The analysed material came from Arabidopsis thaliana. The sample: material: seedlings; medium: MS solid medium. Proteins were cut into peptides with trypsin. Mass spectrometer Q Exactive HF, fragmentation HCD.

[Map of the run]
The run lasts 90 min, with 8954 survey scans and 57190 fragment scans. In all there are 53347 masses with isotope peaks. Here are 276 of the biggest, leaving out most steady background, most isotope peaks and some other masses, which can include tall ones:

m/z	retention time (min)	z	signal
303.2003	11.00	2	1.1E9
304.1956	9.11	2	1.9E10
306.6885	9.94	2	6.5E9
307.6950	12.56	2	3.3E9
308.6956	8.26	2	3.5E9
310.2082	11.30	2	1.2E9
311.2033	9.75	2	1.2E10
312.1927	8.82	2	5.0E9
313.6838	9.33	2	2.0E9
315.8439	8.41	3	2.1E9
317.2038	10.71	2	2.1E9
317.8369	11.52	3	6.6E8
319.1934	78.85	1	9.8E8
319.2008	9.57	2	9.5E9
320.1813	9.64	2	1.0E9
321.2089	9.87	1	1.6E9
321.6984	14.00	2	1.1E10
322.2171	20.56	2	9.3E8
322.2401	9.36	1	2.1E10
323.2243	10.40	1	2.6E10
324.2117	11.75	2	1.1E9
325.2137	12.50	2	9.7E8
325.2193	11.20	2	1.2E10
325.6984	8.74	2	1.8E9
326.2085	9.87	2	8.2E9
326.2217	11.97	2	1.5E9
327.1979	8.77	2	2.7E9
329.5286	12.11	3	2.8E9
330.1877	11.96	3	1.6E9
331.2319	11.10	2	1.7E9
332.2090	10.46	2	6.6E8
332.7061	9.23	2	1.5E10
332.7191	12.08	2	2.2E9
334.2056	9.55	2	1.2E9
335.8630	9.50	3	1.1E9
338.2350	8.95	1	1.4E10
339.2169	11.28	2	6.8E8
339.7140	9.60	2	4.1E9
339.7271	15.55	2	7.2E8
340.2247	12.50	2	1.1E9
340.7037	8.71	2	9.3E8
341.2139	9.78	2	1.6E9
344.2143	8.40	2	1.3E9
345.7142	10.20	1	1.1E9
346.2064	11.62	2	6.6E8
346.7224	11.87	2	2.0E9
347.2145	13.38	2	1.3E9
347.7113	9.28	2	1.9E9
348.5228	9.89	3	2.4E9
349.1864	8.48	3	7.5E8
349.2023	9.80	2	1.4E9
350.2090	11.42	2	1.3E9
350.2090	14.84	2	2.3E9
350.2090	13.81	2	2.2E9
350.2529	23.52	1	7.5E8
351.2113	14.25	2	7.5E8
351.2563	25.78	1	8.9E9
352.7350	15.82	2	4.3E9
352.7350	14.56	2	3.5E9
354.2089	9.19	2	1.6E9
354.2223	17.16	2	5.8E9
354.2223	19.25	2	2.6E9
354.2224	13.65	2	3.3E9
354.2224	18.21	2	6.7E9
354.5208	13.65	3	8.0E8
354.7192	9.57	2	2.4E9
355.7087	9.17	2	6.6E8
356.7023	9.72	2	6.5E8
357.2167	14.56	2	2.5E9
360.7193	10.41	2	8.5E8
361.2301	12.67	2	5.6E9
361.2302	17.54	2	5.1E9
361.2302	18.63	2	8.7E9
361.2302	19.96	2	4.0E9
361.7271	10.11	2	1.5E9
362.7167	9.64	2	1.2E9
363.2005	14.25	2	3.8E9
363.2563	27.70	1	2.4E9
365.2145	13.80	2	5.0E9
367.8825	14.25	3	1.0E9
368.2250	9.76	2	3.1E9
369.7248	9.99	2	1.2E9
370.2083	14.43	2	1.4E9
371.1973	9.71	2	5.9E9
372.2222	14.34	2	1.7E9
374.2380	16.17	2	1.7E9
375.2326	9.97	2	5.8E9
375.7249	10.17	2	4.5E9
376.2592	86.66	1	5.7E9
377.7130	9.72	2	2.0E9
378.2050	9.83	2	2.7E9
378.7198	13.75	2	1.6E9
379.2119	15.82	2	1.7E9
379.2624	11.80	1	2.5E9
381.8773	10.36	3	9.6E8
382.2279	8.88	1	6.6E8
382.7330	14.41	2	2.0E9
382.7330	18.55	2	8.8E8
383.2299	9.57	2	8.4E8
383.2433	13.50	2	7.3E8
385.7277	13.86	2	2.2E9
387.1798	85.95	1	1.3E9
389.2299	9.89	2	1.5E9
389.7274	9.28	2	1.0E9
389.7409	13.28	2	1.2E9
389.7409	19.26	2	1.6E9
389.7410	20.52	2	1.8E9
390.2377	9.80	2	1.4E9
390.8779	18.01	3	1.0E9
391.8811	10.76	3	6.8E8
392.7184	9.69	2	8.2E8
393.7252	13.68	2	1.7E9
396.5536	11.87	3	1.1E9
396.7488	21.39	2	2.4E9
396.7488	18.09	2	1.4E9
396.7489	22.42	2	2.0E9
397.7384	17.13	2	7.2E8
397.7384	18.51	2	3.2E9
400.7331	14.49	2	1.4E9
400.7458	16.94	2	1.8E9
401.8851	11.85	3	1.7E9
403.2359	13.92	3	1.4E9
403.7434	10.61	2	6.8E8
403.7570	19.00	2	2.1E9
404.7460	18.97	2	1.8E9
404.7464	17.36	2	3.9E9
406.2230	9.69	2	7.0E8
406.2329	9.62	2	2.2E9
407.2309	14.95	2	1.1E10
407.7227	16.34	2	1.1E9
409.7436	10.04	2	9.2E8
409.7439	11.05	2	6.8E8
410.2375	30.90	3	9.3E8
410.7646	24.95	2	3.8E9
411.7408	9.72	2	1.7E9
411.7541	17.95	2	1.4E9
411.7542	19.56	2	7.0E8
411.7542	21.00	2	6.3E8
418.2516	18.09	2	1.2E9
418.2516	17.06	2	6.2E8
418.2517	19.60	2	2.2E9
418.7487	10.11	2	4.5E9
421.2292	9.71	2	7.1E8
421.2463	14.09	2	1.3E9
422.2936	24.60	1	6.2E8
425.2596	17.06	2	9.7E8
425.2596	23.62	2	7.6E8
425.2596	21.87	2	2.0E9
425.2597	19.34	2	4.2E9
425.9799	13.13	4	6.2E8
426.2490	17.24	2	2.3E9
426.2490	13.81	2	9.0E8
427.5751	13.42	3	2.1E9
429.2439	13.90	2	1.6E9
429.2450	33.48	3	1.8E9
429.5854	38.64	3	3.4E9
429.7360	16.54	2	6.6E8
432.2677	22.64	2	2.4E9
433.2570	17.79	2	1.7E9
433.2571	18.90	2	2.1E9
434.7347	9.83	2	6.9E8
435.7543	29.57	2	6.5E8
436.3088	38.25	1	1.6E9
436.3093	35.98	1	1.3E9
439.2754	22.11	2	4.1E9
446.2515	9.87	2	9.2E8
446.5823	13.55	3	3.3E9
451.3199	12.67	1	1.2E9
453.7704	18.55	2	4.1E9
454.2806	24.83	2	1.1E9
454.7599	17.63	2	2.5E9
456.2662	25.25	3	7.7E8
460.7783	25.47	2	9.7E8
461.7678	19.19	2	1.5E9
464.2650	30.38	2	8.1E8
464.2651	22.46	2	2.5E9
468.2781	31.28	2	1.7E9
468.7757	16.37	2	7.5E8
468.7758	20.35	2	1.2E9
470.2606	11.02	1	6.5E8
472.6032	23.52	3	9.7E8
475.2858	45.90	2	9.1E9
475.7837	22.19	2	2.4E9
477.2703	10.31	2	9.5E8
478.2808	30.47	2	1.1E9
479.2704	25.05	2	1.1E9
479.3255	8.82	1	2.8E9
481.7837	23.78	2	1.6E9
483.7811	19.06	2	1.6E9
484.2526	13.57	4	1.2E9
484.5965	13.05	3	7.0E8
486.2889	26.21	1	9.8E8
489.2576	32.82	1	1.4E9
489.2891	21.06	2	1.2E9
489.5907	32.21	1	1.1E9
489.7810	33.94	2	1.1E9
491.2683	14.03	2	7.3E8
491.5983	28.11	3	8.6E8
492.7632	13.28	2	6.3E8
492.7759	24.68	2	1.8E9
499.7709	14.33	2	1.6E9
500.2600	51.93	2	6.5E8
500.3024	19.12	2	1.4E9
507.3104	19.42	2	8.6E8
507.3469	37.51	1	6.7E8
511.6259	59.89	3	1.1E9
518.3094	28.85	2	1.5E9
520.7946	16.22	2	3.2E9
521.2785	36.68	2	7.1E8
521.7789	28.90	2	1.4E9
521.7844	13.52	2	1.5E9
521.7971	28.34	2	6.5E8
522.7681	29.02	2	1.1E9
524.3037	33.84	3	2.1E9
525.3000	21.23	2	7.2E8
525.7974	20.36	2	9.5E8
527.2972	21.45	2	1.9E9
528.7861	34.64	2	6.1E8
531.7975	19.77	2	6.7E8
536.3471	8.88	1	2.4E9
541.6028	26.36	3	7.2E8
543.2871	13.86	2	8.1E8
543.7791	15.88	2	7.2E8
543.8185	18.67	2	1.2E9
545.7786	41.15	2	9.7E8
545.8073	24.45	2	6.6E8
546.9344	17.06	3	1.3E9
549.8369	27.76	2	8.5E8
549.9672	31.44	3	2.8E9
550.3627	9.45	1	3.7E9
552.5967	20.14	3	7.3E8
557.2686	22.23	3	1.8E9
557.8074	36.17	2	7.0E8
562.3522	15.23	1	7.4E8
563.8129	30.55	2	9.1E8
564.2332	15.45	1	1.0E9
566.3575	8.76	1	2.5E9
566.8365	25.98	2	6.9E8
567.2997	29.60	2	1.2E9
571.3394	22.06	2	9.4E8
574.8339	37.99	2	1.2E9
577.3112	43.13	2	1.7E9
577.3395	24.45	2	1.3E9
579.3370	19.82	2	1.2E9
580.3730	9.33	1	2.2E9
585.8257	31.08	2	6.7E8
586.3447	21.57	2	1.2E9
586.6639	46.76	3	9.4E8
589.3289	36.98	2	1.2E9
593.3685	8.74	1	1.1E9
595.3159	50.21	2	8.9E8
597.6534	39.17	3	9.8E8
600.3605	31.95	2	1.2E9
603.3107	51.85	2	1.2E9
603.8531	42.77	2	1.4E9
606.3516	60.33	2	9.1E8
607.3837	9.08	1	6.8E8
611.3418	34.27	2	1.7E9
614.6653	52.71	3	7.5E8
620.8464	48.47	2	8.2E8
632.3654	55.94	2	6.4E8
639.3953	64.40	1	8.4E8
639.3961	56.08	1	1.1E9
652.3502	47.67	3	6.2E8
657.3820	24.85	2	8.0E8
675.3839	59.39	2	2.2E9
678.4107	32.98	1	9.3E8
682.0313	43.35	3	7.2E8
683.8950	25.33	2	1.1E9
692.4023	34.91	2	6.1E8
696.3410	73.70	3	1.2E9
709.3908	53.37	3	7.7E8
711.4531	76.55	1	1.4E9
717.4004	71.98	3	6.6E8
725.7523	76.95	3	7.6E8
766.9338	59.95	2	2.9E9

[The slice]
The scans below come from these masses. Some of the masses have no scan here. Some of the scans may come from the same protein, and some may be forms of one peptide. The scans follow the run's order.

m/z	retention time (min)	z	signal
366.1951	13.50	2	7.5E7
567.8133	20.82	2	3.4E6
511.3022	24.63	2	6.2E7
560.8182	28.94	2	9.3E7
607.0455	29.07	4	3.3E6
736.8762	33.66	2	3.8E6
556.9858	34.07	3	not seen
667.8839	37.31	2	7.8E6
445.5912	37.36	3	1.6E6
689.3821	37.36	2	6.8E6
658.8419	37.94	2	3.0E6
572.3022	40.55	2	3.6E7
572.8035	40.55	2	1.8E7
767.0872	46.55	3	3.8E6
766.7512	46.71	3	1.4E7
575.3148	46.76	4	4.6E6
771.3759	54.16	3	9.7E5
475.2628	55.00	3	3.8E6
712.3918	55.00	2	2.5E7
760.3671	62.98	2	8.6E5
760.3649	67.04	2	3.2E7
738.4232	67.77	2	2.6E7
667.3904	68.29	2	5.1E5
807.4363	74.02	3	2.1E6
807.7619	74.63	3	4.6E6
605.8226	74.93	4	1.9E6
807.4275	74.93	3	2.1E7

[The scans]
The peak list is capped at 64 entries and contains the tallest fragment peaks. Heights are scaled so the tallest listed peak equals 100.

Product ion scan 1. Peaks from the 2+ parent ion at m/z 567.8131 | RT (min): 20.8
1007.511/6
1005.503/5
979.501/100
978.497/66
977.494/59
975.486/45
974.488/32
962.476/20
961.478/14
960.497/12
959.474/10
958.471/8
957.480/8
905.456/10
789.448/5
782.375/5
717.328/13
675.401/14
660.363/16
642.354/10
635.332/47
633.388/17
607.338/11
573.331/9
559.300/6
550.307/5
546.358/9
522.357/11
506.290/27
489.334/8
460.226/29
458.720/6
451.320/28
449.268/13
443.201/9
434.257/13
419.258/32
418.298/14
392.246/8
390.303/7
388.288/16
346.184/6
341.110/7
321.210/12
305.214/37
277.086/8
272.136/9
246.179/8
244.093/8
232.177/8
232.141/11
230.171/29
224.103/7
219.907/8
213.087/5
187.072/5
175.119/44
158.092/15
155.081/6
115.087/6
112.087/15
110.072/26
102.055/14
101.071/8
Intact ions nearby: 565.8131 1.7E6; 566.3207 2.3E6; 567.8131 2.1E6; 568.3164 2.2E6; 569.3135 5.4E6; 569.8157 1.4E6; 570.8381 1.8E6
Peak annotations:
m/z 175.119: y1 +R
m/z 346.184: y3 +GN
m/z 460.226: y4 +N
m/z 717.328: y7 +AGE
m/z 418.298: b1 +(tmtpro)-L
m/z 489.334: b2 +A
m/z 546.358: b3 +G
m/z 675.401: b4 +E
m/z 789.448: b5 +N
m/z 158.092: y1-NH3
m/z 272.136: y2-NH3
m/z 443.201: y4-NH3
m/z 390.303: a1
m/z 559.300: precursor-NH3²⁺
m/z 102.055: imm. E
m/z 112.087: imm. R-NH3
m/z 305.214: tag ion
Candidate: (tmtpro)-LAGENGNR, 99%

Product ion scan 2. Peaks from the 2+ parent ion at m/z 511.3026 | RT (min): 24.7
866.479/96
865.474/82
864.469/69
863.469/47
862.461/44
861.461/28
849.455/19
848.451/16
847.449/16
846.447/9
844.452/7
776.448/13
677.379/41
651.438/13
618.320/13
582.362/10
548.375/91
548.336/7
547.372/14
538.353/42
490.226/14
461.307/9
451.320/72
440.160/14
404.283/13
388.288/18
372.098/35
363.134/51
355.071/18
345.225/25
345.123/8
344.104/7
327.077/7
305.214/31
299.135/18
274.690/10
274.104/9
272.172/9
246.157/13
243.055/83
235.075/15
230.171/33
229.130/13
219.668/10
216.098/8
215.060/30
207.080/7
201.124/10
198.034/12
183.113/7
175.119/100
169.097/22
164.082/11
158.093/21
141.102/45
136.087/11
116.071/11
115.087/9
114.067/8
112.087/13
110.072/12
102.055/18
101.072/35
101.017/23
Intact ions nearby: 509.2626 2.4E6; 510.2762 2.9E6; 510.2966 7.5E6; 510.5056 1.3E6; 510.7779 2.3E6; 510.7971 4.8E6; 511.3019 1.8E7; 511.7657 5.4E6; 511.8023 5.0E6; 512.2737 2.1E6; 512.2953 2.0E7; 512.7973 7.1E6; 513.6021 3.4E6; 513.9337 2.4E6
Peak annotations:
m/z 175.119: y1 +R
m/z 246.157: y2 +A
m/z 345.225: y3 +V
m/z 618.320: y6 +GSE
m/z 404.283: b1 +(tmtpro)-V
m/z 461.307: b2 +G
m/z 548.336: b3 +S
m/z 677.379: b4 +E
m/z 776.448: b5 +V
m/z 158.093: y1-NH3
m/z 229.130: y2-NH3
m/z 102.055: imm. E
m/z 112.087: imm. R-NH3
m/z 305.214: tag ion
Candidate: (tmtpro)-VGSEVAR, 98%

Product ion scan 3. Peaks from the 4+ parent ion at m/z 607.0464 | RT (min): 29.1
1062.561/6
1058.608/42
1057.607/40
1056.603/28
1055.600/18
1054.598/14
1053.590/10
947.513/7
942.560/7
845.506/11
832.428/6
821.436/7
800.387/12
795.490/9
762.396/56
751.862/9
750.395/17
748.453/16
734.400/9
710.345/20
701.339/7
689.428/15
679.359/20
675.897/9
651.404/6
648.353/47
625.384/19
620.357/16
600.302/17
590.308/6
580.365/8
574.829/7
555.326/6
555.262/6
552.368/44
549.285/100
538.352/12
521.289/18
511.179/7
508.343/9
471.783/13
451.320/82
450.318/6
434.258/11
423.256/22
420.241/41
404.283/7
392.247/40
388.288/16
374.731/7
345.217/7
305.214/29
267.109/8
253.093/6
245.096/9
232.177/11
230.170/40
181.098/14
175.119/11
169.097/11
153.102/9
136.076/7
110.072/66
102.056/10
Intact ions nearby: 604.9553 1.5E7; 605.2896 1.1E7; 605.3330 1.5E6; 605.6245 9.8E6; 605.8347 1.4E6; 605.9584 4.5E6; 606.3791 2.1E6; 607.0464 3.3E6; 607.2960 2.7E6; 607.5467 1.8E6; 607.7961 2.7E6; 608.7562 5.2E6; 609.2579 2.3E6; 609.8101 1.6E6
Peak annotations:
m/z 451.320: y1 +K(tmtpro)
m/z 552.368: y2 +T
m/z 689.428: y3 +H
m/z 345.217: y3²⁺
m/z 947.513: y5 +EE
m/z 600.302: y7²⁺ +HD
m/z 710.345: y9²⁺ +GY
m/z 555.262: y11³⁺ +PM(ox)
m/z 420.241: b1 +(tmtpro)-D
m/z 549.285: b2 +E
m/z 648.353: b3 +V
m/z 762.396: b4 +N
m/z 701.339: y9-H2O²⁺
m/z 392.247: a1
m/z 521.289: a2
m/z 620.357: a3
m/z 734.400: a4
m/z 245.096: PM(ox) internal
m/z 253.093: HD internal
m/z 267.109: EH internal
m/z 511.179: HDEE internal
m/z 102.056: imm. E
m/z 110.072: imm. H
m/z 136.076: imm. Y
m/z 305.214: tag ion
Candidate: (tmtpro)-DEVNPM(ox)GYHDEEHTK(tmtpro), 99%

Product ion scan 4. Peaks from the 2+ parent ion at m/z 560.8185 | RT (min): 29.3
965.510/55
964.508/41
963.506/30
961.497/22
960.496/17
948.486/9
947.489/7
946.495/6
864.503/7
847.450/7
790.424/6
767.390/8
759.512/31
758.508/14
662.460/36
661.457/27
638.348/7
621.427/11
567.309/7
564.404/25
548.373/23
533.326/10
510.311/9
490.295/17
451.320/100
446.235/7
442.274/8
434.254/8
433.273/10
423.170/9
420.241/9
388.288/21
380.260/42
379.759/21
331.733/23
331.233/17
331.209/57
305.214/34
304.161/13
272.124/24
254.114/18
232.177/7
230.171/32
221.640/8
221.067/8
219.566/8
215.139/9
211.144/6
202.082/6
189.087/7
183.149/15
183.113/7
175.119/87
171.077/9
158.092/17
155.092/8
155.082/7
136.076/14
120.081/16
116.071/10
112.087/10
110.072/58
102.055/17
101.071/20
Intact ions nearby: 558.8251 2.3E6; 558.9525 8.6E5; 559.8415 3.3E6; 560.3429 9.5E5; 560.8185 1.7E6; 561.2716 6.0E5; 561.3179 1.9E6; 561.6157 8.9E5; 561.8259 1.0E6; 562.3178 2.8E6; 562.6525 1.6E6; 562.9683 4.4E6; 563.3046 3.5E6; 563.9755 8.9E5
Peak annotations:
m/z 175.119: y1 +R
m/z 331.209: y3 +GV
m/z 446.235: y4 +D
m/z 433.273: b1 +(tmtpro)-Q
m/z 790.424: b4 +IED
m/z 847.450: b5 +G
m/z 158.092: y1-NH3
m/z 101.071: imm. Q
m/z 102.055: imm. E
m/z 112.087: imm. R-NH3
m/z 305.214: tag ion
Candidate: (tmtpro)-QIEDGVR, 65%; something unlisted, 35%

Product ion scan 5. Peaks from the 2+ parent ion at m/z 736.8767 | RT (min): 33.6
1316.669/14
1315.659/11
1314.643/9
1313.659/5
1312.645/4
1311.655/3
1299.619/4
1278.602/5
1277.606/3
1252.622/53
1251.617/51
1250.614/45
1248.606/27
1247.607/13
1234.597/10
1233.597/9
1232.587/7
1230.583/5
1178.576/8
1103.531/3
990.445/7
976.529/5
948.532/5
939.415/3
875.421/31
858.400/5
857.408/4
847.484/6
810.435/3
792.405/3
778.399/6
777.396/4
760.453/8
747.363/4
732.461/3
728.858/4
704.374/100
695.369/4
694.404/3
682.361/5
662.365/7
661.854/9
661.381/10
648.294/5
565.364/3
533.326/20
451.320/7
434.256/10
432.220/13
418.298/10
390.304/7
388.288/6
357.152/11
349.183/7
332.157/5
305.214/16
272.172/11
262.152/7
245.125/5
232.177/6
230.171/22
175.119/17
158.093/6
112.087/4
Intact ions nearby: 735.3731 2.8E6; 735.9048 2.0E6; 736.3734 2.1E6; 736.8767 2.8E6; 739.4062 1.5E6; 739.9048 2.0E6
Peak annotations:
m/z 175.119: y1 +R
m/z 262.152: y2 +S
m/z 349.183: y3 +S
m/z 939.415: y8
m/z 418.298: b1 +(tmtpro)-L
m/z 533.326: b2 +D
m/z 661.381: b3 +Q
m/z 760.453: b4 +V
m/z 847.484: b5 +S
m/z 976.529: b6 +E
m/z 158.093: y1-NH3
m/z 245.125: y2-NH3
m/z 332.157: y3-NH3
m/z 432.220: y4-CH4SO
m/z 648.294: y6-CH4SO
m/z 747.363: y7-CH4SO
m/z 875.421: y8-CH4SO
m/z 990.445: y9-CH4SO
m/z 390.304: a1
m/z 732.461: a4
m/z 948.532: a6
m/z 704.374: precursor-CH4SO²⁺
m/z 112.087: imm. R-NH3
m/z 305.214: tag ion
Candidate: (tmtpro)-LDQVSEM(ox)SSR as its M+1 isotope, 99%

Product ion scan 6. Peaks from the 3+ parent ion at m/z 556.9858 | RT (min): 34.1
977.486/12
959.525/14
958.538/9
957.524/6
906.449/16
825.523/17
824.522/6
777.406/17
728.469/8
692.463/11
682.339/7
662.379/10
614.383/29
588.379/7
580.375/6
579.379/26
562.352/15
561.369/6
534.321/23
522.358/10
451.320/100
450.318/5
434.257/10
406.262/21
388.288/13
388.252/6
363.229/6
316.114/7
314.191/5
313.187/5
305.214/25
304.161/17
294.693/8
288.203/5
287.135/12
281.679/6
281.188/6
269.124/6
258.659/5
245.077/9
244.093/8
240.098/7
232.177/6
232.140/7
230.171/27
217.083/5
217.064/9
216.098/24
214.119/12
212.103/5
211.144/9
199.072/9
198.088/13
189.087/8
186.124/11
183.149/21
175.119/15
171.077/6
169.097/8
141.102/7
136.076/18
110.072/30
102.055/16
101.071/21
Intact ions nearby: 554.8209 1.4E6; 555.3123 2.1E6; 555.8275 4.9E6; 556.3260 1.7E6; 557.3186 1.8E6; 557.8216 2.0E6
Peak annotations:
m/z 451.320: y1 +K(tmtpro)
m/z 579.379: y2 +Q
m/z 692.463: y3 +I
m/z 406.262: b1 +(tmtpro)-T
m/z 534.321: b2 +Q
m/z 662.379: b3 +Q
m/z 777.406: b4 +D
m/z 906.449: b5 +E
m/z 977.486: b6 +A
m/z 561.369: y2-H2O
m/z 562.352: y2-NH3
m/z 281.679: y2-NH3²⁺
m/z 313.187: AIQ internal
m/z 316.114: DEA internal
m/z 101.071: imm. Q
m/z 102.055: imm. E
m/z 305.214: tag ion
Candidate: (tmtpro)-TQQDEAIQK(tmtpro), 99%

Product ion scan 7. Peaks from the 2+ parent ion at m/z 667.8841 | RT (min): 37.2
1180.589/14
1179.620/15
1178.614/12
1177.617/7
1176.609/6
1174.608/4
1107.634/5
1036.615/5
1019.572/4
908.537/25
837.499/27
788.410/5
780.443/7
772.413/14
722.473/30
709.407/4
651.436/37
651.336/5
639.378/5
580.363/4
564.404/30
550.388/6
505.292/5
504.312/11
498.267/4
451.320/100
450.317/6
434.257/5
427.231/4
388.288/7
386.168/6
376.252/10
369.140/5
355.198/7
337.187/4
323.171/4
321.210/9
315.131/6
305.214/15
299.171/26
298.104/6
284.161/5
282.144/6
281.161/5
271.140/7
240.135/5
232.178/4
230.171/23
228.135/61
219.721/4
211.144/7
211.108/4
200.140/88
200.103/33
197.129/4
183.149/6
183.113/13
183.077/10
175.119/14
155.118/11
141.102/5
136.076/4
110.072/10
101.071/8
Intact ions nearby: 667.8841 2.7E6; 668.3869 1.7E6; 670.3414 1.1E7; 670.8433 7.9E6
Peak annotations:
m/z 451.320: y1 +K(tmtpro)
m/z 564.404: y2 +I
m/z 651.436: y3 +S
m/z 722.473: y4 +A
m/z 837.499: y5 +D
m/z 908.537: y6 +A
m/z 1107.634: y8 +AQ
m/z 228.135: b2 +NI
m/z 299.171: b3 +A
m/z 427.231: b4 +Q
m/z 498.267: b5 +A
m/z 1019.572: y7-NH3
m/z 211.108: b2-NH3
m/z 281.161: b3-H2O
m/z 282.144: b3-NH3
m/z 200.140: a2
m/z 200.103: AQ internal
m/z 271.140: AQA internal
m/z 315.131: QAD internal
m/z 386.168: AQAD internal
m/z 101.071: imm. Q
m/z 305.214: tag ion
Candidate: NIAQADASIK(tmtpro), 99%

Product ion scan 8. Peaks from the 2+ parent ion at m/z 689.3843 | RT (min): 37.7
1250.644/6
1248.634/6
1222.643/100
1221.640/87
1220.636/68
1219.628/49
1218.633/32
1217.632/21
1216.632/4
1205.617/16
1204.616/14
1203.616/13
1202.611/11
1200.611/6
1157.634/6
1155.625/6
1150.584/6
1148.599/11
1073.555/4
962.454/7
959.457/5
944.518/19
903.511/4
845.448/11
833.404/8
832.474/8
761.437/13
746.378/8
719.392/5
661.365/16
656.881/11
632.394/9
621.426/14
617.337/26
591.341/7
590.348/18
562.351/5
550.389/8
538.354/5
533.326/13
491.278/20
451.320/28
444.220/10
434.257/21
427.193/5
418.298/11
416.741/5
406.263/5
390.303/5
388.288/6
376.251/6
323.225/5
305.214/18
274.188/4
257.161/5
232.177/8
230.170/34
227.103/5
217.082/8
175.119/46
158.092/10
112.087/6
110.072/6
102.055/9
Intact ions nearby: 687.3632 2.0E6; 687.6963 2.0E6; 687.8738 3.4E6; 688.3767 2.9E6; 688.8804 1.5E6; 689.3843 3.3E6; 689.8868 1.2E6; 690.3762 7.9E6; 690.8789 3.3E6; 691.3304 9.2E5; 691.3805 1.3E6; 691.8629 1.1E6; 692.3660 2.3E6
Peak annotations:
m/z 175.119: y1 +R
m/z 274.188: y2 +V
m/z 617.337: y7
m/z 746.378: y8 +E
m/z 845.448: y9 +V
m/z 944.518: y10 +V
m/z 434.257: b1 +(tmtpro)-E
m/z 533.326: b2 +V
m/z 632.394: b3 +V
m/z 761.437: b4 +E
m/z 832.474: b5 +A
m/z 903.511: b6 +A
m/z 158.092: y1-NH3
m/z 257.161: y2-NH3
m/z 406.263: a1
m/z 102.055: imm. E
m/z 112.087: imm. R-NH3
m/z 305.214: tag ion
Candidate: (tmtpro)-EVVEAAGGSVR, 99%

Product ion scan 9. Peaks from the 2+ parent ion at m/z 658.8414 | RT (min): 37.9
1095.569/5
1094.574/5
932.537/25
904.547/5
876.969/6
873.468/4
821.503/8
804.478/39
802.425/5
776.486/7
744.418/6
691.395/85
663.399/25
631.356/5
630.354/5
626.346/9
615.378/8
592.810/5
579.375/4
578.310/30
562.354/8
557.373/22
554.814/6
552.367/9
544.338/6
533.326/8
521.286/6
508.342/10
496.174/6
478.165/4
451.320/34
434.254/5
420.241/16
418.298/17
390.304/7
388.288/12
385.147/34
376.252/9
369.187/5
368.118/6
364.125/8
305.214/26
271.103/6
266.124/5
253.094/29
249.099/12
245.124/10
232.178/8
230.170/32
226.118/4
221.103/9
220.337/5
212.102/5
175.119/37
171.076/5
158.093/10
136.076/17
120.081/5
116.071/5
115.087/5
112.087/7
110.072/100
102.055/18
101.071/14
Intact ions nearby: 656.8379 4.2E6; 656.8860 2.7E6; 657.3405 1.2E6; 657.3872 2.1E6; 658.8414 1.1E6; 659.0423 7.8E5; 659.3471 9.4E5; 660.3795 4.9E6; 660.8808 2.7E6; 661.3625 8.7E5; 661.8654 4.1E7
Peak annotations:
m/z 385.147: y3 +HDN
m/z 420.241: b1 +(tmtpro)-D
m/z 521.286: b2 +T
m/z 578.310: b3 +G
m/z 691.395: b4 +L
m/z 804.478: b5 +L
m/z 932.537: b6 +Q
m/z 592.810: b8²⁺ +HD
m/z 368.118: y3-NH3
m/z 496.174: y4-NH3
m/z 663.399: a4
m/z 776.486: a5
m/z 904.547: a6
m/z 101.071: imm. Q
m/z 110.072: imm. H
m/z 305.214: tag ion
Candidate: (tmtpro)-DTGLLQHDN, 98%

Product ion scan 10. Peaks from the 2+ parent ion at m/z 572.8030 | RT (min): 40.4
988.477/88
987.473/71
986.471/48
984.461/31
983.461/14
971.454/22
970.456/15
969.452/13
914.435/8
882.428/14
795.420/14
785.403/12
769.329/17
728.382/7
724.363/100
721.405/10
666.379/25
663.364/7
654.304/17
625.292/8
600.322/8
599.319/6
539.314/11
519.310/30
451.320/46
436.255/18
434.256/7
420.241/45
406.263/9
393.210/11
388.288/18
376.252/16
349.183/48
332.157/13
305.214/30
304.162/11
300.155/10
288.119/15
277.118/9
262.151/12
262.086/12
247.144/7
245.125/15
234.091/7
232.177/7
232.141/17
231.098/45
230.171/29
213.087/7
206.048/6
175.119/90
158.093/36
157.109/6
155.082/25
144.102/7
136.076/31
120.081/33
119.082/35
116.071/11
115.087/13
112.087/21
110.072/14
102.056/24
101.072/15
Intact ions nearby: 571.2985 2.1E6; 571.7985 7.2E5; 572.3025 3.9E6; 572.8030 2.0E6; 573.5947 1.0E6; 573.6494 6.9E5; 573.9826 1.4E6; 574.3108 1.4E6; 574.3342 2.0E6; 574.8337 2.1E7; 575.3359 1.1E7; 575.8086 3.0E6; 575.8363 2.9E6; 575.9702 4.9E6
Peak annotations:
m/z 175.119: y1 +R
m/z 262.151: y2 +S
m/z 349.183: y3 +S
m/z 625.292: y5 +FE
m/z 724.363: y6 +V
m/z 420.241: b1 +(tmtpro)-D
m/z 519.310: b2 +V
m/z 666.379: b3 +F
m/z 795.420: b4 +E
m/z 157.109: y1-H2O
m/z 158.093: y1-NH3
m/z 245.125: y2-NH3
m/z 332.157: y3-NH3
m/z 102.056: imm. E
m/z 112.087: imm. R-NH3
m/z 120.081: imm. F
m/z 305.214: tag ion
Candidate: (tmtpro)-DVFESSR as its M+1 isotope, 99%

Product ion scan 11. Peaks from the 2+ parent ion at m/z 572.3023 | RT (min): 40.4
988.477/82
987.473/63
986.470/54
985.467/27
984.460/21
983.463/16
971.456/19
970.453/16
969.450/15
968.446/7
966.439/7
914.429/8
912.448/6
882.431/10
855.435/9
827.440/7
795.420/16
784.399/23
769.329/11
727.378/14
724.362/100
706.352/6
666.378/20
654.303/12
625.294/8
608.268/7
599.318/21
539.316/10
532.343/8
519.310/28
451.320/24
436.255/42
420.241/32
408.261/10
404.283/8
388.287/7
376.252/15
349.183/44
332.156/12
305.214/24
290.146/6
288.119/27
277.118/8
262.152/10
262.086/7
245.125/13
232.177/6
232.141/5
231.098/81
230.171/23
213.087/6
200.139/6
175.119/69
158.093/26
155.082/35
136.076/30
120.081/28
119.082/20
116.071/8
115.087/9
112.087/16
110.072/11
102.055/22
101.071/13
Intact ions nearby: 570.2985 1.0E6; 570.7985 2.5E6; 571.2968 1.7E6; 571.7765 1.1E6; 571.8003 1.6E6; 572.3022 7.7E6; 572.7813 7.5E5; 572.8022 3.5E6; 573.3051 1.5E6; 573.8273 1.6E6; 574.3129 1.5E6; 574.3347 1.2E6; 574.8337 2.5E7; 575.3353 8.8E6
Peak annotations:
m/z 175.119: y1 +R
m/z 262.152: y2 +S
m/z 349.183: y3 +S
m/z 625.294: y5 +FE
m/z 724.362: y6 +V
m/z 420.241: b1 +(tmtpro)-D
m/z 519.310: b2 +V
m/z 666.378: b3 +F
m/z 795.420: b4 +E
m/z 158.093: y1-NH3
m/z 245.125: y2-NH3
m/z 332.156: y3-NH3
m/z 608.268: y5-NH3
m/z 706.352: y6-H2O
m/z 102.055: imm. E
m/z 112.087: imm. R-NH3
m/z 120.081: imm. F
m/z 305.214: tag ion
Candidate: (tmtpro)-DVFESSR, 99%

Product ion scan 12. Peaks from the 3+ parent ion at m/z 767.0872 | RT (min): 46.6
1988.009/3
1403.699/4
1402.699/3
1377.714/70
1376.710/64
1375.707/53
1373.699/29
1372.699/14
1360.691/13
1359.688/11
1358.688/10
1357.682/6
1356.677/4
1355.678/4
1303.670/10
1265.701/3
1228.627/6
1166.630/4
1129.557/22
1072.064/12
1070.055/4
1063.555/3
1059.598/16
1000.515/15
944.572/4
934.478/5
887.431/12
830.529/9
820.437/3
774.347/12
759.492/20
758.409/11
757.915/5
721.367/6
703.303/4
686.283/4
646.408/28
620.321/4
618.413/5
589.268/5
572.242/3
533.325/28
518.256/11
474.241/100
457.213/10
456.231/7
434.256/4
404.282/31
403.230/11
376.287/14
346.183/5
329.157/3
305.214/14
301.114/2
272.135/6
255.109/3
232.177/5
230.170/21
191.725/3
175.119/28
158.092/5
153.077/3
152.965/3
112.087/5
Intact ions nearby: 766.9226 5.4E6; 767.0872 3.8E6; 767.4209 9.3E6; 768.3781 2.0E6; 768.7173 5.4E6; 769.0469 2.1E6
Peak annotations:
m/z 175.119: y1 +R
m/z 403.230: y3 +VE
m/z 518.256: y4 +D
m/z 1166.630: y7 +TK(tmtpro)D
m/z 1265.701: y8 +V
m/z 434.256: b1 +(tmtpro)-E
m/z 620.321: b3 +GE
m/z 721.367: b4 +T
m/z 820.437: b5 +V
m/z 934.478: b6 +N
m/z 158.092: y1-NH3
m/z 112.087: imm. R-NH3
m/z 305.214: tag ion
Candidate: (tmtpro)-EGETVNVVTK(tmtpro)DDVER as its M+1 isotope, 90%

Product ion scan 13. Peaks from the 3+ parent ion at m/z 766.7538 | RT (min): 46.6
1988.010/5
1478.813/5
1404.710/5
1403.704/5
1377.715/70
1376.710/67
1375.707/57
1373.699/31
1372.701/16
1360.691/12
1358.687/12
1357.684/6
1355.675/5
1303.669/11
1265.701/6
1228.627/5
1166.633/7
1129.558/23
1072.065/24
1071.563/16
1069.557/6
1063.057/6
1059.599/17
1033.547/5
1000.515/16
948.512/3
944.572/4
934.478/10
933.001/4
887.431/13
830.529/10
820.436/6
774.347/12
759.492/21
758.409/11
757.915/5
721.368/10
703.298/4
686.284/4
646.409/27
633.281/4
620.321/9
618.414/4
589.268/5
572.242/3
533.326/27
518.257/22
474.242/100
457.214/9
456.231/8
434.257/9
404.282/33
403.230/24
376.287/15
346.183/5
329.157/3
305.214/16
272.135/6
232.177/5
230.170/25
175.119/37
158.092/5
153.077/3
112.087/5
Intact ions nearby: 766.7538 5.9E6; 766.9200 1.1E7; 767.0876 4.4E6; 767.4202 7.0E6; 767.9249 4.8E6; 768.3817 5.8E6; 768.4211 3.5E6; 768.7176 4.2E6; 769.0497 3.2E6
Peak annotations:
m/z 175.119: y1 +R
m/z 403.230: y3 +VE
m/z 518.257: y4 +D
m/z 633.281: y5 +D
m/z 1166.633: y7 +TK(tmtpro)
m/z 1265.701: y8 +V
m/z 1478.813: y10 +NV
m/z 933.001: y14²⁺
m/z 434.257: b1 +(tmtpro)-E
m/z 620.321: b3 +GE
m/z 721.368: b4 +T
m/z 820.436: b5 +V
m/z 934.478: b6 +N
m/z 1033.547: b7 +V
m/z 948.512: b12²⁺
m/z 158.092: y1-NH3
m/z 112.087: imm. R-NH3
m/z 305.214: tag ion
Candidate: (tmtpro)-EGETVNVVTK(tmtpro)DDVER, 99%
Apparently also in the isolation window: (tmtpro)-VEIIANDQGNR [z=2] - y3 346.183, y4 474.242, b2 533.326, y5 589.268, b3 646.409, b4 759.492, y7 774.347, b5 830.529, y8 887.431, b6 944.572, y9 1000.515, b7 1059.599, y10 1129.558

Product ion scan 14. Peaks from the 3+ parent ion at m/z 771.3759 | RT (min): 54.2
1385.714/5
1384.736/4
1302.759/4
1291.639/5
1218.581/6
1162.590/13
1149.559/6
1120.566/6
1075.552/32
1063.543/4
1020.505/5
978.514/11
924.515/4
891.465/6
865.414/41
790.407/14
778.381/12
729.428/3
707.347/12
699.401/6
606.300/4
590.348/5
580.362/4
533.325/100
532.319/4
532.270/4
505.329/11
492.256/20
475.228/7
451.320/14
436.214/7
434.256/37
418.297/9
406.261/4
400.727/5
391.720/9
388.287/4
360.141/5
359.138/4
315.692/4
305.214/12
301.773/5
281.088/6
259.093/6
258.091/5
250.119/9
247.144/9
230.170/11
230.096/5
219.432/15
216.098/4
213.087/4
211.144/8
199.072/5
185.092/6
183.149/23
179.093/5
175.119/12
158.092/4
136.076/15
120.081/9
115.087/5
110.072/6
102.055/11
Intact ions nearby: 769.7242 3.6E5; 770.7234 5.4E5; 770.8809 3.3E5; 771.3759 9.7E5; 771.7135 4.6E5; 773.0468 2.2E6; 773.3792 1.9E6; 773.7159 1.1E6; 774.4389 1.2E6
Peak annotations:
m/z 175.119: y1 +R
m/z 492.256: y4 +PYG
m/z 606.300: y5 +N
m/z 707.347: y6 +T
m/z 778.381: y7 +A
m/z 865.414: y8 +S
m/z 978.514: y9 +I
m/z 1075.552: y10 +P
m/z 1162.590: y11 +S
m/z 1291.639: y12 +E
m/z 434.256: b1 +(tmtpro)-E
m/z 533.325: b2 +V
m/z 790.407: b4 +PC(cam)
m/z 891.465: b5 +T
m/z 1020.505: b6 +E
m/z 158.092: y1-NH3
m/z 475.228: y4-NH3
m/z 406.261: a1
m/z 505.329: a2
m/z 183.149: PI-CO internal
m/z 185.092: SP internal
m/z 211.144: PI internal
m/z 216.098: TN internal
m/z 230.096: PC(cam)-CO internal
m/z 258.091: PC(cam) internal
m/z 259.093: EE internal
m/z 359.138: PC(cam)T internal
m/z 360.141: TEE internal
m/z 102.055: imm. E
m/z 136.076: imm. Y
m/z 305.214: tag ion
Candidate: (tmtpro)-EVPC(cam)TEESPISATNPYGR as its M+1 isotope, 99%

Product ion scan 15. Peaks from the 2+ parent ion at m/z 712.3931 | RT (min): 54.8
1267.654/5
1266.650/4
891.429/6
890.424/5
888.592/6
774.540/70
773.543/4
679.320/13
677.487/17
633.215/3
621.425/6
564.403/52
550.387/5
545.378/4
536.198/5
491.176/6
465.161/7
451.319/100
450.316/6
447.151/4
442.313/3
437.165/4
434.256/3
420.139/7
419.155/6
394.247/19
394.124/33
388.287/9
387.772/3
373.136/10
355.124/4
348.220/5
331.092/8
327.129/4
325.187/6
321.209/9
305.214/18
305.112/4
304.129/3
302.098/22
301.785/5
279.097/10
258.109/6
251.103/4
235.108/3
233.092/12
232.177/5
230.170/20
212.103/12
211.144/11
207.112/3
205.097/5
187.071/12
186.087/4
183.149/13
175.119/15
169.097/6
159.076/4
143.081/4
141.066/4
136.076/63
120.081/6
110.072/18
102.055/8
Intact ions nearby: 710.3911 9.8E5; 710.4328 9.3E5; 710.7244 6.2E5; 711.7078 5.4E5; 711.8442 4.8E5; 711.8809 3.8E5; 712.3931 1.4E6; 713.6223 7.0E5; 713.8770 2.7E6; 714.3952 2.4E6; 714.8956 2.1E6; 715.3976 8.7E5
Peak annotations:
m/z 451.319: y1 +K(tmtpro)
m/z 564.403: y2 +L
m/z 677.487: y3 +L
m/z 774.540: y4 +P
m/z 279.097: b2 +YD
m/z 394.124: b3 +D
m/z 465.161: b4 +A
m/z 536.198: b5 +A
m/z 447.151: b4-H2O
m/z 633.215: b6-NH3
m/z 251.103: a2
m/z 437.165: a4
m/z 143.081: AA internal
m/z 159.076: DA-CO internal
m/z 183.149: PL-CO internal
m/z 186.087: AN internal
m/z 187.071: DA internal
m/z 211.144: PL internal
m/z 212.103: NP internal
m/z 258.109: DAA internal
m/z 302.098: DDA internal
m/z 325.187: NPL internal
m/z 373.136: DDAA internal
m/z 136.076: imm. Y
m/z 305.214: tag ion
Candidate: YDDAANPLLK(tmtpro), 99%

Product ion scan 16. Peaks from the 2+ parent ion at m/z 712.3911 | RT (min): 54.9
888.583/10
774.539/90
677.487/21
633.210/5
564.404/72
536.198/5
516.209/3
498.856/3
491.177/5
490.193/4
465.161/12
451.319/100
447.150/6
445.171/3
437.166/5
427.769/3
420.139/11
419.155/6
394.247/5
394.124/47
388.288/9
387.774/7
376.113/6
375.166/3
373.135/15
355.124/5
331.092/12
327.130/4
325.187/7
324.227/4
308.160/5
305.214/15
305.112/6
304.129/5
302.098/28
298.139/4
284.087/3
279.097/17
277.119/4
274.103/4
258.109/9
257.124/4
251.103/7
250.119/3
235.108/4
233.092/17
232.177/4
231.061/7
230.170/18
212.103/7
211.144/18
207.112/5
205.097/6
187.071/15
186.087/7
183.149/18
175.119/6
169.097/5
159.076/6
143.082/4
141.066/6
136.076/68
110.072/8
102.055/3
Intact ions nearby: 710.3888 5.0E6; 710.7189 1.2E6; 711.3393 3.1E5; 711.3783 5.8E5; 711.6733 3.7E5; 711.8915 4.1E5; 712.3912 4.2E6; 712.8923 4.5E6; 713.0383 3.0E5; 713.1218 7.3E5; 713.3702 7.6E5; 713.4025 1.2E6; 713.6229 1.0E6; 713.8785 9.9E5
The same precursor as scan 15 and at about the same time. The peaks in common include scan 15's b2, b3, b4, b5, y1, y2, y3 and y4.
Peak annotations:
m/z 451.319: y1 +K(tmtpro)
m/z 564.404: y2 +L
m/z 677.487: y3 +L
m/z 774.539: y4 +P
m/z 888.583: y5 +N
m/z 279.097: b2 +YD
m/z 394.124: b3 +D
m/z 465.161: b4 +A
m/z 536.198: b5 +A
m/z 376.113: b3-H2O
m/z 447.150: b4-H2O
m/z 633.210: b6-NH3
m/z 251.103: a2
m/z 437.166: a4
m/z 143.082: AA internal
m/z 159.076: DA-CO internal
m/z 183.149: PL-CO internal
m/z 186.087: AN internal
m/z 187.071: DA internal
m/z 211.144: PL internal
m/z 212.103: NP internal
m/z 231.061: DD internal
m/z 257.124: AAN internal
m/z 258.109: DAA internal
m/z 302.098: DDA internal
m/z 324.227: PLL internal
m/z 325.187: NPL internal
m/z 373.135: DDAA internal
m/z 136.076: imm. Y
m/z 305.214: tag ion
Candidate: YDDAANPLLK(tmtpro), 99%

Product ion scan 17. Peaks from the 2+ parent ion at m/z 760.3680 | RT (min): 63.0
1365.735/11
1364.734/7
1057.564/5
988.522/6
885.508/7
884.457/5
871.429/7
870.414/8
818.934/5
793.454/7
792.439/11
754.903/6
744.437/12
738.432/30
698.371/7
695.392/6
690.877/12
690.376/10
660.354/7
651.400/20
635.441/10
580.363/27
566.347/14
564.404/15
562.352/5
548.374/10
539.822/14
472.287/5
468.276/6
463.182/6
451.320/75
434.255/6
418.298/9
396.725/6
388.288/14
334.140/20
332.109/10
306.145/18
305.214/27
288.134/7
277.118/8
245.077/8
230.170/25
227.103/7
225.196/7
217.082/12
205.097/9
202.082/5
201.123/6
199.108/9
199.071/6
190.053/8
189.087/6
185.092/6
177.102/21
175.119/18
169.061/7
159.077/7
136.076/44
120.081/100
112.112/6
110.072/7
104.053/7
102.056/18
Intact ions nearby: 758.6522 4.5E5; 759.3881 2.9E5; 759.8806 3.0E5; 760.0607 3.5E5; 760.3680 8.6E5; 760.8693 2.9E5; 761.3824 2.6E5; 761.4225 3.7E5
Peak annotations:
m/z 451.320: y1 +K(tmtpro)
m/z 580.363: y2 +E
m/z 651.400: y3 +A
m/z 738.432: y4 +S
m/z 885.508: y5 +F
m/z 334.140: b3 +(ac)-SGF
m/z 463.182: b4 +E
m/z 562.352: y2-H2O
m/z 169.061: b2-H2O
m/z 102.056: a1
m/z 159.077: a2
m/z 306.145: a3
m/z 177.102: GF-CO internal
m/z 205.097: GF internal
m/z 217.082: ED-CO internal
m/z 245.077: ED internal
m/z 277.118: FE internal
m/z 120.081: imm. F
m/z 305.214: tag ion
Candidate: (ac)-SGFEDGFSAEK(tmtpro), 99%

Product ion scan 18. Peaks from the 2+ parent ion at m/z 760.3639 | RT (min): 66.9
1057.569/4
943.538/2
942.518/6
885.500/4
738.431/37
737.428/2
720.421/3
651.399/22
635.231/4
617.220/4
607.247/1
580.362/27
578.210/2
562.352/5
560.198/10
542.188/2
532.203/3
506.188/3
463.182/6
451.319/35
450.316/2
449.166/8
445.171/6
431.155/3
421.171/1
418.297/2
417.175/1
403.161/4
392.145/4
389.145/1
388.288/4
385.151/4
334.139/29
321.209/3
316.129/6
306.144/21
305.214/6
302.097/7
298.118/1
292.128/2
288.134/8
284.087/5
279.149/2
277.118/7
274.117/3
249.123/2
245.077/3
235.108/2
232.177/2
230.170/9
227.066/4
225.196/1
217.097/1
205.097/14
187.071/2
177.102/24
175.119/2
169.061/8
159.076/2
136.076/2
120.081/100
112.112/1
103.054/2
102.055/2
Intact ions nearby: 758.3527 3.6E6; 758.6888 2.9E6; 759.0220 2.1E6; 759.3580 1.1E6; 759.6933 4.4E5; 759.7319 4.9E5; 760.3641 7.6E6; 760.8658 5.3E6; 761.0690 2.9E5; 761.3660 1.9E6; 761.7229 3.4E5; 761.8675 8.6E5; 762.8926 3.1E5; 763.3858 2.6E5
The same precursor as scan 17, but 4 min later. The peaks in common include that scan's b3, b4, y1, y2, y3, y4 and y5.
Peak annotations:
m/z 451.319: y1 +K(tmtpro)
m/z 580.362: y2 +E
m/z 651.399: y3 +A
m/z 738.431: y4 +S
m/z 885.500: y5 +F
m/z 942.518: y6 +G
m/z 187.071: b2 +(ac)-SG
m/z 334.139: b3 +F
m/z 463.182: b4 +E
m/z 578.210: b5 +D
m/z 635.231: b6 +G
m/z 562.352: y2-H2O
m/z 720.421: y4-H2O
m/z 169.061: b2-H2O
m/z 316.129: b3-H2O
m/z 445.171: b4-H2O
m/z 560.198: b5-H2O
m/z 617.220: b6-H2O
m/z 102.055: a1
m/z 159.076: a2
m/z 306.144: a3
m/z 177.102: GF-CO internal
m/z 205.097: GF internal
m/z 217.097: FS-H2O internal
m/z 227.066: ED-H2O internal
m/z 235.108: FS internal
m/z 245.077: ED internal
m/z 249.123: FE-CO internal
m/z 274.117: GFS-H2O internal
m/z 277.118: FE internal
m/z 284.087: EDG-H2O internal
m/z 292.128: GFS internal
m/z 302.097: EDG internal
m/z 392.145: FED internal
m/z 449.166: GFED internal
m/z 120.081: imm. F
m/z 305.214: tag ion
Candidate: (ac)-SGFEDGFSAEK(tmtpro), 99%

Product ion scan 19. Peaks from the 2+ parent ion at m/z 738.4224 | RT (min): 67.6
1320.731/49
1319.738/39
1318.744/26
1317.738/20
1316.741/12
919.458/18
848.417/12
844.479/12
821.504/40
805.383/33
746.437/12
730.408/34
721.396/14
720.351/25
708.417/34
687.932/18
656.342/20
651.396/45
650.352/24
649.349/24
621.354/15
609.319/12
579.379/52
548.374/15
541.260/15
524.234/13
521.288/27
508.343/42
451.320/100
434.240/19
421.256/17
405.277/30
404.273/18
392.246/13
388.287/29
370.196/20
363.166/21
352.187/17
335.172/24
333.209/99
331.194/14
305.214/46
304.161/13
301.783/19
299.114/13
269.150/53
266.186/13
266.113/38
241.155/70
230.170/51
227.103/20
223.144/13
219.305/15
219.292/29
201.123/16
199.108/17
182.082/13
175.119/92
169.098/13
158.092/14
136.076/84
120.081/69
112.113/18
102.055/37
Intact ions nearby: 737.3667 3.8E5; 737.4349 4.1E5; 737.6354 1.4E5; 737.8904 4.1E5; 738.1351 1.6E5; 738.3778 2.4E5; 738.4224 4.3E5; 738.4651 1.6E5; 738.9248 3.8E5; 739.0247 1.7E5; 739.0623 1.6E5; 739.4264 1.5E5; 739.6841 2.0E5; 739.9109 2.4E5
Peak annotations:
m/z 175.119: y1 +R
m/z 730.408: y6
m/z 746.437: b5
m/z 158.092: y1-NH3
m/z 102.055: imm. E
m/z 305.214: tag ion
Candidate: (tmtpro)-GGVIDEEALLR, 60%; something unlisted, 40%

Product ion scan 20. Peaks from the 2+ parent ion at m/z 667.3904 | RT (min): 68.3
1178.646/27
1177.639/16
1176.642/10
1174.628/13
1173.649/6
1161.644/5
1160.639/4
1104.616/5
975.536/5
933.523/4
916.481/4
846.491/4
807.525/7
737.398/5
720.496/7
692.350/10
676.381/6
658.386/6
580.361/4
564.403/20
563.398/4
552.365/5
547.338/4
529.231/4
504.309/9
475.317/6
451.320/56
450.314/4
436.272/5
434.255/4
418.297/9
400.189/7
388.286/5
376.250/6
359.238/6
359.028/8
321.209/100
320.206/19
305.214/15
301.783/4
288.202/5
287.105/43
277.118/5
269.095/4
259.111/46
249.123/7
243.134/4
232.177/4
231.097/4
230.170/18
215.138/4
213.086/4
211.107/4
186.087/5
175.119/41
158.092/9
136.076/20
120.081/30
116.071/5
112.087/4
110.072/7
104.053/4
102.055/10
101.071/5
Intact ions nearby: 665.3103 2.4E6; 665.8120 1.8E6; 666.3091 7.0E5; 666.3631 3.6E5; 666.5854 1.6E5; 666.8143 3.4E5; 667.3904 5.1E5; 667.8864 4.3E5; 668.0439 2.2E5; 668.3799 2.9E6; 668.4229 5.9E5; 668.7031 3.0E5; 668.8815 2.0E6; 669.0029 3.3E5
Peak annotations:
m/z 175.119: y1 +R
m/z 359.238: y3 +IA
m/z 658.386: y6 +VAE
m/z 916.481: y8 +EE
m/z 418.297: b1 +(tmtpro)-L
m/z 547.338: b2 +E
m/z 676.381: b3 +E
m/z 846.491: b5 +VA
m/z 975.536: b6 +E
m/z 158.092: y1-NH3
m/z 102.055: imm. E
m/z 112.087: imm. R-NH3
m/z 305.214: tag ion
Candidate: (tmtpro)-LEEVAEIAR, 90%

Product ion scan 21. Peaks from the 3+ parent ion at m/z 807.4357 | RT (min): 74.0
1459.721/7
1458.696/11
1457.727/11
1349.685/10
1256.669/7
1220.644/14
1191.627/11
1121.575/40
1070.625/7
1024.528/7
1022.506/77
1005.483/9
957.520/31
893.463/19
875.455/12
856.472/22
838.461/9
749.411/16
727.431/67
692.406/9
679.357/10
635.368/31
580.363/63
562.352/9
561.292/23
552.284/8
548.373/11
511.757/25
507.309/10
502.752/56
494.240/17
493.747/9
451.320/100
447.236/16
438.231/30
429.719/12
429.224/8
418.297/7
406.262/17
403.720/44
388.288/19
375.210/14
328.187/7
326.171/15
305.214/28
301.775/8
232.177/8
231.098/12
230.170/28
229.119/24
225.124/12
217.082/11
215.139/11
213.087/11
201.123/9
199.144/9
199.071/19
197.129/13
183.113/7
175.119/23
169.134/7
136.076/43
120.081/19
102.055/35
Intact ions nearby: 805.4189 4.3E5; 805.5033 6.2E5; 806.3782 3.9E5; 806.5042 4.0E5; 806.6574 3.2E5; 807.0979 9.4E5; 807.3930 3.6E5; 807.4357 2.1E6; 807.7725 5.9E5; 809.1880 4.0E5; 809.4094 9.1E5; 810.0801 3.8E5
Peak annotations:
m/z 451.320: y1 +K(tmtpro)
m/z 580.363: y2 +E
m/z 727.431: y3 +F
m/z 856.472: y4 +E
m/z 957.520: y5 +T
m/z 406.262: b1 +(tmtpro)-T
m/z 507.309: b2 +T
m/z 635.368: b3 +Q
m/z 749.411: b4 +N
m/z 893.463: b6 +GS
m/z 1022.506: b7 +E
m/z 1121.575: b8 +V
m/z 1220.644: b9 +V
m/z 1349.685: b10 +E
m/z 562.352: y2-H2O
m/z 838.461: y4-H2O
m/z 875.455: b6-H2O
m/z 1005.483: b7-NH3
m/z 197.129: LT-H2O internal
m/z 199.071: SE-H2O internal
m/z 199.144: VV internal
m/z 201.123: EV-CO internal
m/z 213.087: TE-H2O internal
m/z 215.139: LT internal
m/z 217.082: SE internal
m/z 229.119: EV internal
m/z 231.098: TE internal
m/z 328.187: EVV internal
m/z 102.055: imm. E
m/z 120.081: imm. F
m/z 305.214: tag ion
Candidate: (tmtpro)-TTQNGSEVVELTEFEK(tmtpro) as its M+1 isotope, 99%

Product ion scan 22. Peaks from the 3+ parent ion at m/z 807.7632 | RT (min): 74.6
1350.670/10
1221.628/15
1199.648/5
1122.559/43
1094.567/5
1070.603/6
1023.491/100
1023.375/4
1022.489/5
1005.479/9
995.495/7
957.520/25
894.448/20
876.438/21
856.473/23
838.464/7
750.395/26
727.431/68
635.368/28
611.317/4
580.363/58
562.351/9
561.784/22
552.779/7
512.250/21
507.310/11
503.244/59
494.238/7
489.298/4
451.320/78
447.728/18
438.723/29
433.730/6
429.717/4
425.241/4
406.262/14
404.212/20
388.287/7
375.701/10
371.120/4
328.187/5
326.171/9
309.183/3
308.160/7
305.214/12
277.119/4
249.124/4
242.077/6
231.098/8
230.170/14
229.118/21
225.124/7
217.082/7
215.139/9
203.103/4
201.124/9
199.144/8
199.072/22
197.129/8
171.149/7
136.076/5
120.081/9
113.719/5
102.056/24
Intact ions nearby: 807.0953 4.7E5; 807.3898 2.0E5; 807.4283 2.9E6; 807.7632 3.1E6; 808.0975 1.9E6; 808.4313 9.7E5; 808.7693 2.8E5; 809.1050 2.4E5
Peak annotations:
m/z 451.320: y1 +K(tmtpro)
m/z 580.363: y2 +E
m/z 727.431: y3 +F
m/z 856.473: y4 +E
m/z 957.520: y5 +T
m/z 1070.603: y6 +L
m/z 1199.648: y7 +E
m/z 406.262: b1 +(tmtpro)-T
m/z 507.310: b2 +T
m/z 635.368: b3 +Q
m/z 750.395: b4 +N(deam)
m/z 894.448: b6 +GS
m/z 1023.491: b7 +E
m/z 1122.559: b8 +V
m/z 1221.628: b9 +V
m/z 1350.670: b10 +E
m/z 562.351: y2-H2O
m/z 838.464: y4-H2O
m/z 489.298: b2-H2O
m/z 876.438: b6-H2O
m/z 1005.479: b7-H2O
m/z 995.495: a7
m/z 1094.567: a8
m/z 171.149: VV-CO internal
m/z 197.129: LT-H2O internal
m/z 199.072: SE-H2O internal
m/z 199.144: VV internal
m/z 201.124: EV-CO internal
m/z 203.103: TE-CO internal
m/z 215.139: LT internal
m/z 217.082: SE internal
m/z 229.118: EV internal
m/z 231.098: TE internal
m/z 249.124: EF-CO internal
m/z 277.119: EF internal
m/z 328.187: EVV internal
m/z 102.056: imm. E
m/z 120.081: imm. F
m/z 305.214: tag ion
Candidate: (tmtpro)-TTQN(deam)GSEVVELTEFEK(tmtpro) as its M+1 isotope, 90%

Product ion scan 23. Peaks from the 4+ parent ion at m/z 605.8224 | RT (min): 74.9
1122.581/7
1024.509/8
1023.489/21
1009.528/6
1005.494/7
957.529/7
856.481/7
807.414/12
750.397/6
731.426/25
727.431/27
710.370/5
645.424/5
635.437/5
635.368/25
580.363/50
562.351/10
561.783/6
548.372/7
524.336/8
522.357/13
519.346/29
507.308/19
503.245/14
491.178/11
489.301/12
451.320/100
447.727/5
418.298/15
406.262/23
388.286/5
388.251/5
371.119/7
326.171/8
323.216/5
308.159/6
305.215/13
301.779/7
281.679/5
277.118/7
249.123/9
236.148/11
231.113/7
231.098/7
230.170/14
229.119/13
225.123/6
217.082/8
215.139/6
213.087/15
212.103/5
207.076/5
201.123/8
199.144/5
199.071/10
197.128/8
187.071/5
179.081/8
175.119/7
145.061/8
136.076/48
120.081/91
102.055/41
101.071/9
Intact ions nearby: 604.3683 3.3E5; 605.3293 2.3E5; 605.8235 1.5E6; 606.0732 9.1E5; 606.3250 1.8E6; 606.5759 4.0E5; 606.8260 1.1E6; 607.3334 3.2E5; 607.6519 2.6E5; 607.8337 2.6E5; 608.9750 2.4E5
Peak annotations:
m/z 451.320: y1 +K(tmtpro)
m/z 580.363: y2 +E
m/z 727.431: y3 +F
m/z 856.481: y4 +E
m/z 957.529: y5 +T
m/z 406.262: b1 +(tmtpro)-T
m/z 507.308: b2 +T
m/z 635.368: b3 +Q
m/z 750.397: b4 +N(deam)
m/z 807.414: b5 +G
m/z 1023.489: b7 +SE
m/z 562.351: y2-H2O
m/z 281.679: y2-H2O²⁺
m/z 489.301: b2-H2O
m/z 1005.494: b7-H2O
m/z 145.061: GS internal
m/z 197.128: LT-H2O internal
m/z 199.071: SE-H2O internal
m/z 199.144: VV internal
m/z 201.123: EV-CO internal
m/z 213.087: TE-H2O internal
m/z 215.139: LT internal
m/z 217.082: SE internal
m/z 229.119: EV internal
m/z 231.098: TE internal
m/z 249.123: EF-CO internal
m/z 277.118: EF internal
m/z 101.071: imm. Q
m/z 102.055: imm. E
m/z 120.081: imm. F
m/z 305.215: tag ion
Candidate: (tmtpro)-TTQN(deam)GSEVVELTEFEK(tmtpro), 99%

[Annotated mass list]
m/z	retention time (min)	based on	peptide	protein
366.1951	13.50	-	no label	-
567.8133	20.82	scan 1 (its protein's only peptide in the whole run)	(tmtpro)-LAGENGNR	UGE2 (rests on one peptide)
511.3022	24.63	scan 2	(tmtpro)-VGSEVAR	PGDH3
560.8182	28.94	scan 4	(tmtpro)-QIEDGVR (uncertain)	MUB3.19, if the peptide is right
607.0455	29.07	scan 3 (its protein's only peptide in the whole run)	(tmtpro)-DEVNPM(ox)GYHDEEHTK(tmtpro)	2-oxoglutarate (2OG) and Fe(II)-dependent oxygenase superfamily protein (Q9LJ66) (rests on one peptide)
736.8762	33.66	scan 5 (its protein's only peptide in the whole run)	(tmtpro)-LDQVSEM(ox)SSR as its M+1 isotope	SEC221 (rests on one peptide)
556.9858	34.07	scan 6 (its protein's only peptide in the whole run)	(tmtpro)-TQQDEAIQK(tmtpro)	5FCL (rests on one peptide)
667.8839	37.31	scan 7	NIAQADASIK(tmtpro)	PGDH3
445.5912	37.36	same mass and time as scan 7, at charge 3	NIAQADASIK(tmtpro)	PGDH3
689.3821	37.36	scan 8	(tmtpro)-EVVEAAGGSVR	MUB3.19
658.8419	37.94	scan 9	(tmtpro)-DTGLLQHDN	SOT16
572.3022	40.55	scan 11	(tmtpro)-DVFESSR	PGDH3
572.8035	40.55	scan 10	(tmtpro)-DVFESSR as its M+1 isotope	PGDH3
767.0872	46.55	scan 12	(tmtpro)-EGETVNVVTK(tmtpro)DDVER as its M+1 isotope	At1g16350
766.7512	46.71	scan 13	(tmtpro)-EGETVNVVTK(tmtpro)DDVER	At1g16350
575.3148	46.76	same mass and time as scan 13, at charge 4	(tmtpro)-EGETVNVVTK(tmtpro)DDVER	At1g16350
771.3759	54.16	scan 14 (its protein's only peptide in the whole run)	(tmtpro)-EVPC(cam)TEESPISATNPYGR as its M+1 isotope	UGE2 (rests on one peptide)
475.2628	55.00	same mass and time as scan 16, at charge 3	YDDAANPLLK(tmtpro)	SOT16
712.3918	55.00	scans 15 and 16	YDDAANPLLK(tmtpro)	SOT16
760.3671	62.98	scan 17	(ac)-SGFEDGFSAEK(tmtpro)	At1g16350
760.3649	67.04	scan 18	(ac)-SGFEDGFSAEK(tmtpro)	At1g16350
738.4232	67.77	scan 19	(tmtpro)-GGVIDEEALLR (uncertain)	PGDH3, if the peptide is right
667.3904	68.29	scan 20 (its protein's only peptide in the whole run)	(tmtpro)-LEEVAEIAR	HSD1 (rests on one peptide)
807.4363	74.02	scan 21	(tmtpro)-TTQNGSEVVELTEFEK(tmtpro) as its M+1 isotope	SOT16
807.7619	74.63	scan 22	(tmtpro)-TTQN(deam)GSEVVELTEFEK(tmtpro) as its M+1 isotope	SOT16
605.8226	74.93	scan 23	(tmtpro)-TTQN(deam)GSEVVELTEFEK(tmtpro)	SOT16
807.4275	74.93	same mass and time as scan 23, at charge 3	(tmtpro)-TTQN(deam)GSEVVELTEFEK(tmtpro)	SOT16

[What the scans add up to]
- Scans 1 and 14: 2 peptides of UDP-glucose 4-epimerase 2 (UGE2, Q9T0A7). These scans cover residues 49-56 and 138-155 of its 350 residues.
- Scans 2, 7, 10 and 11: 3 peptides of D-3-phosphoglycerate dehydrogenase 3, chloroplastic (PGDH3, Q9LT69). These scans cover residues 101-107, 160-169 and 196-202 of its 588 residues. Scan 19 may belong here too.
- Scans 9, 15, 16, 21, 22 and 23: 3 peptides of Cytosolic sulfotransferase 16 (SOT16, Q9C9D0). These scans cover residues 5-20, 100-109 and 330-338 of its 338 residues.
- Scans 12, 13, 17 and 18: 2 peptides of Inosine-5'-monophosphate dehydrogenase 2 (At1g16350, Q9SA34). These scans cover residues 2-12 and 202-216 of its 502 residues.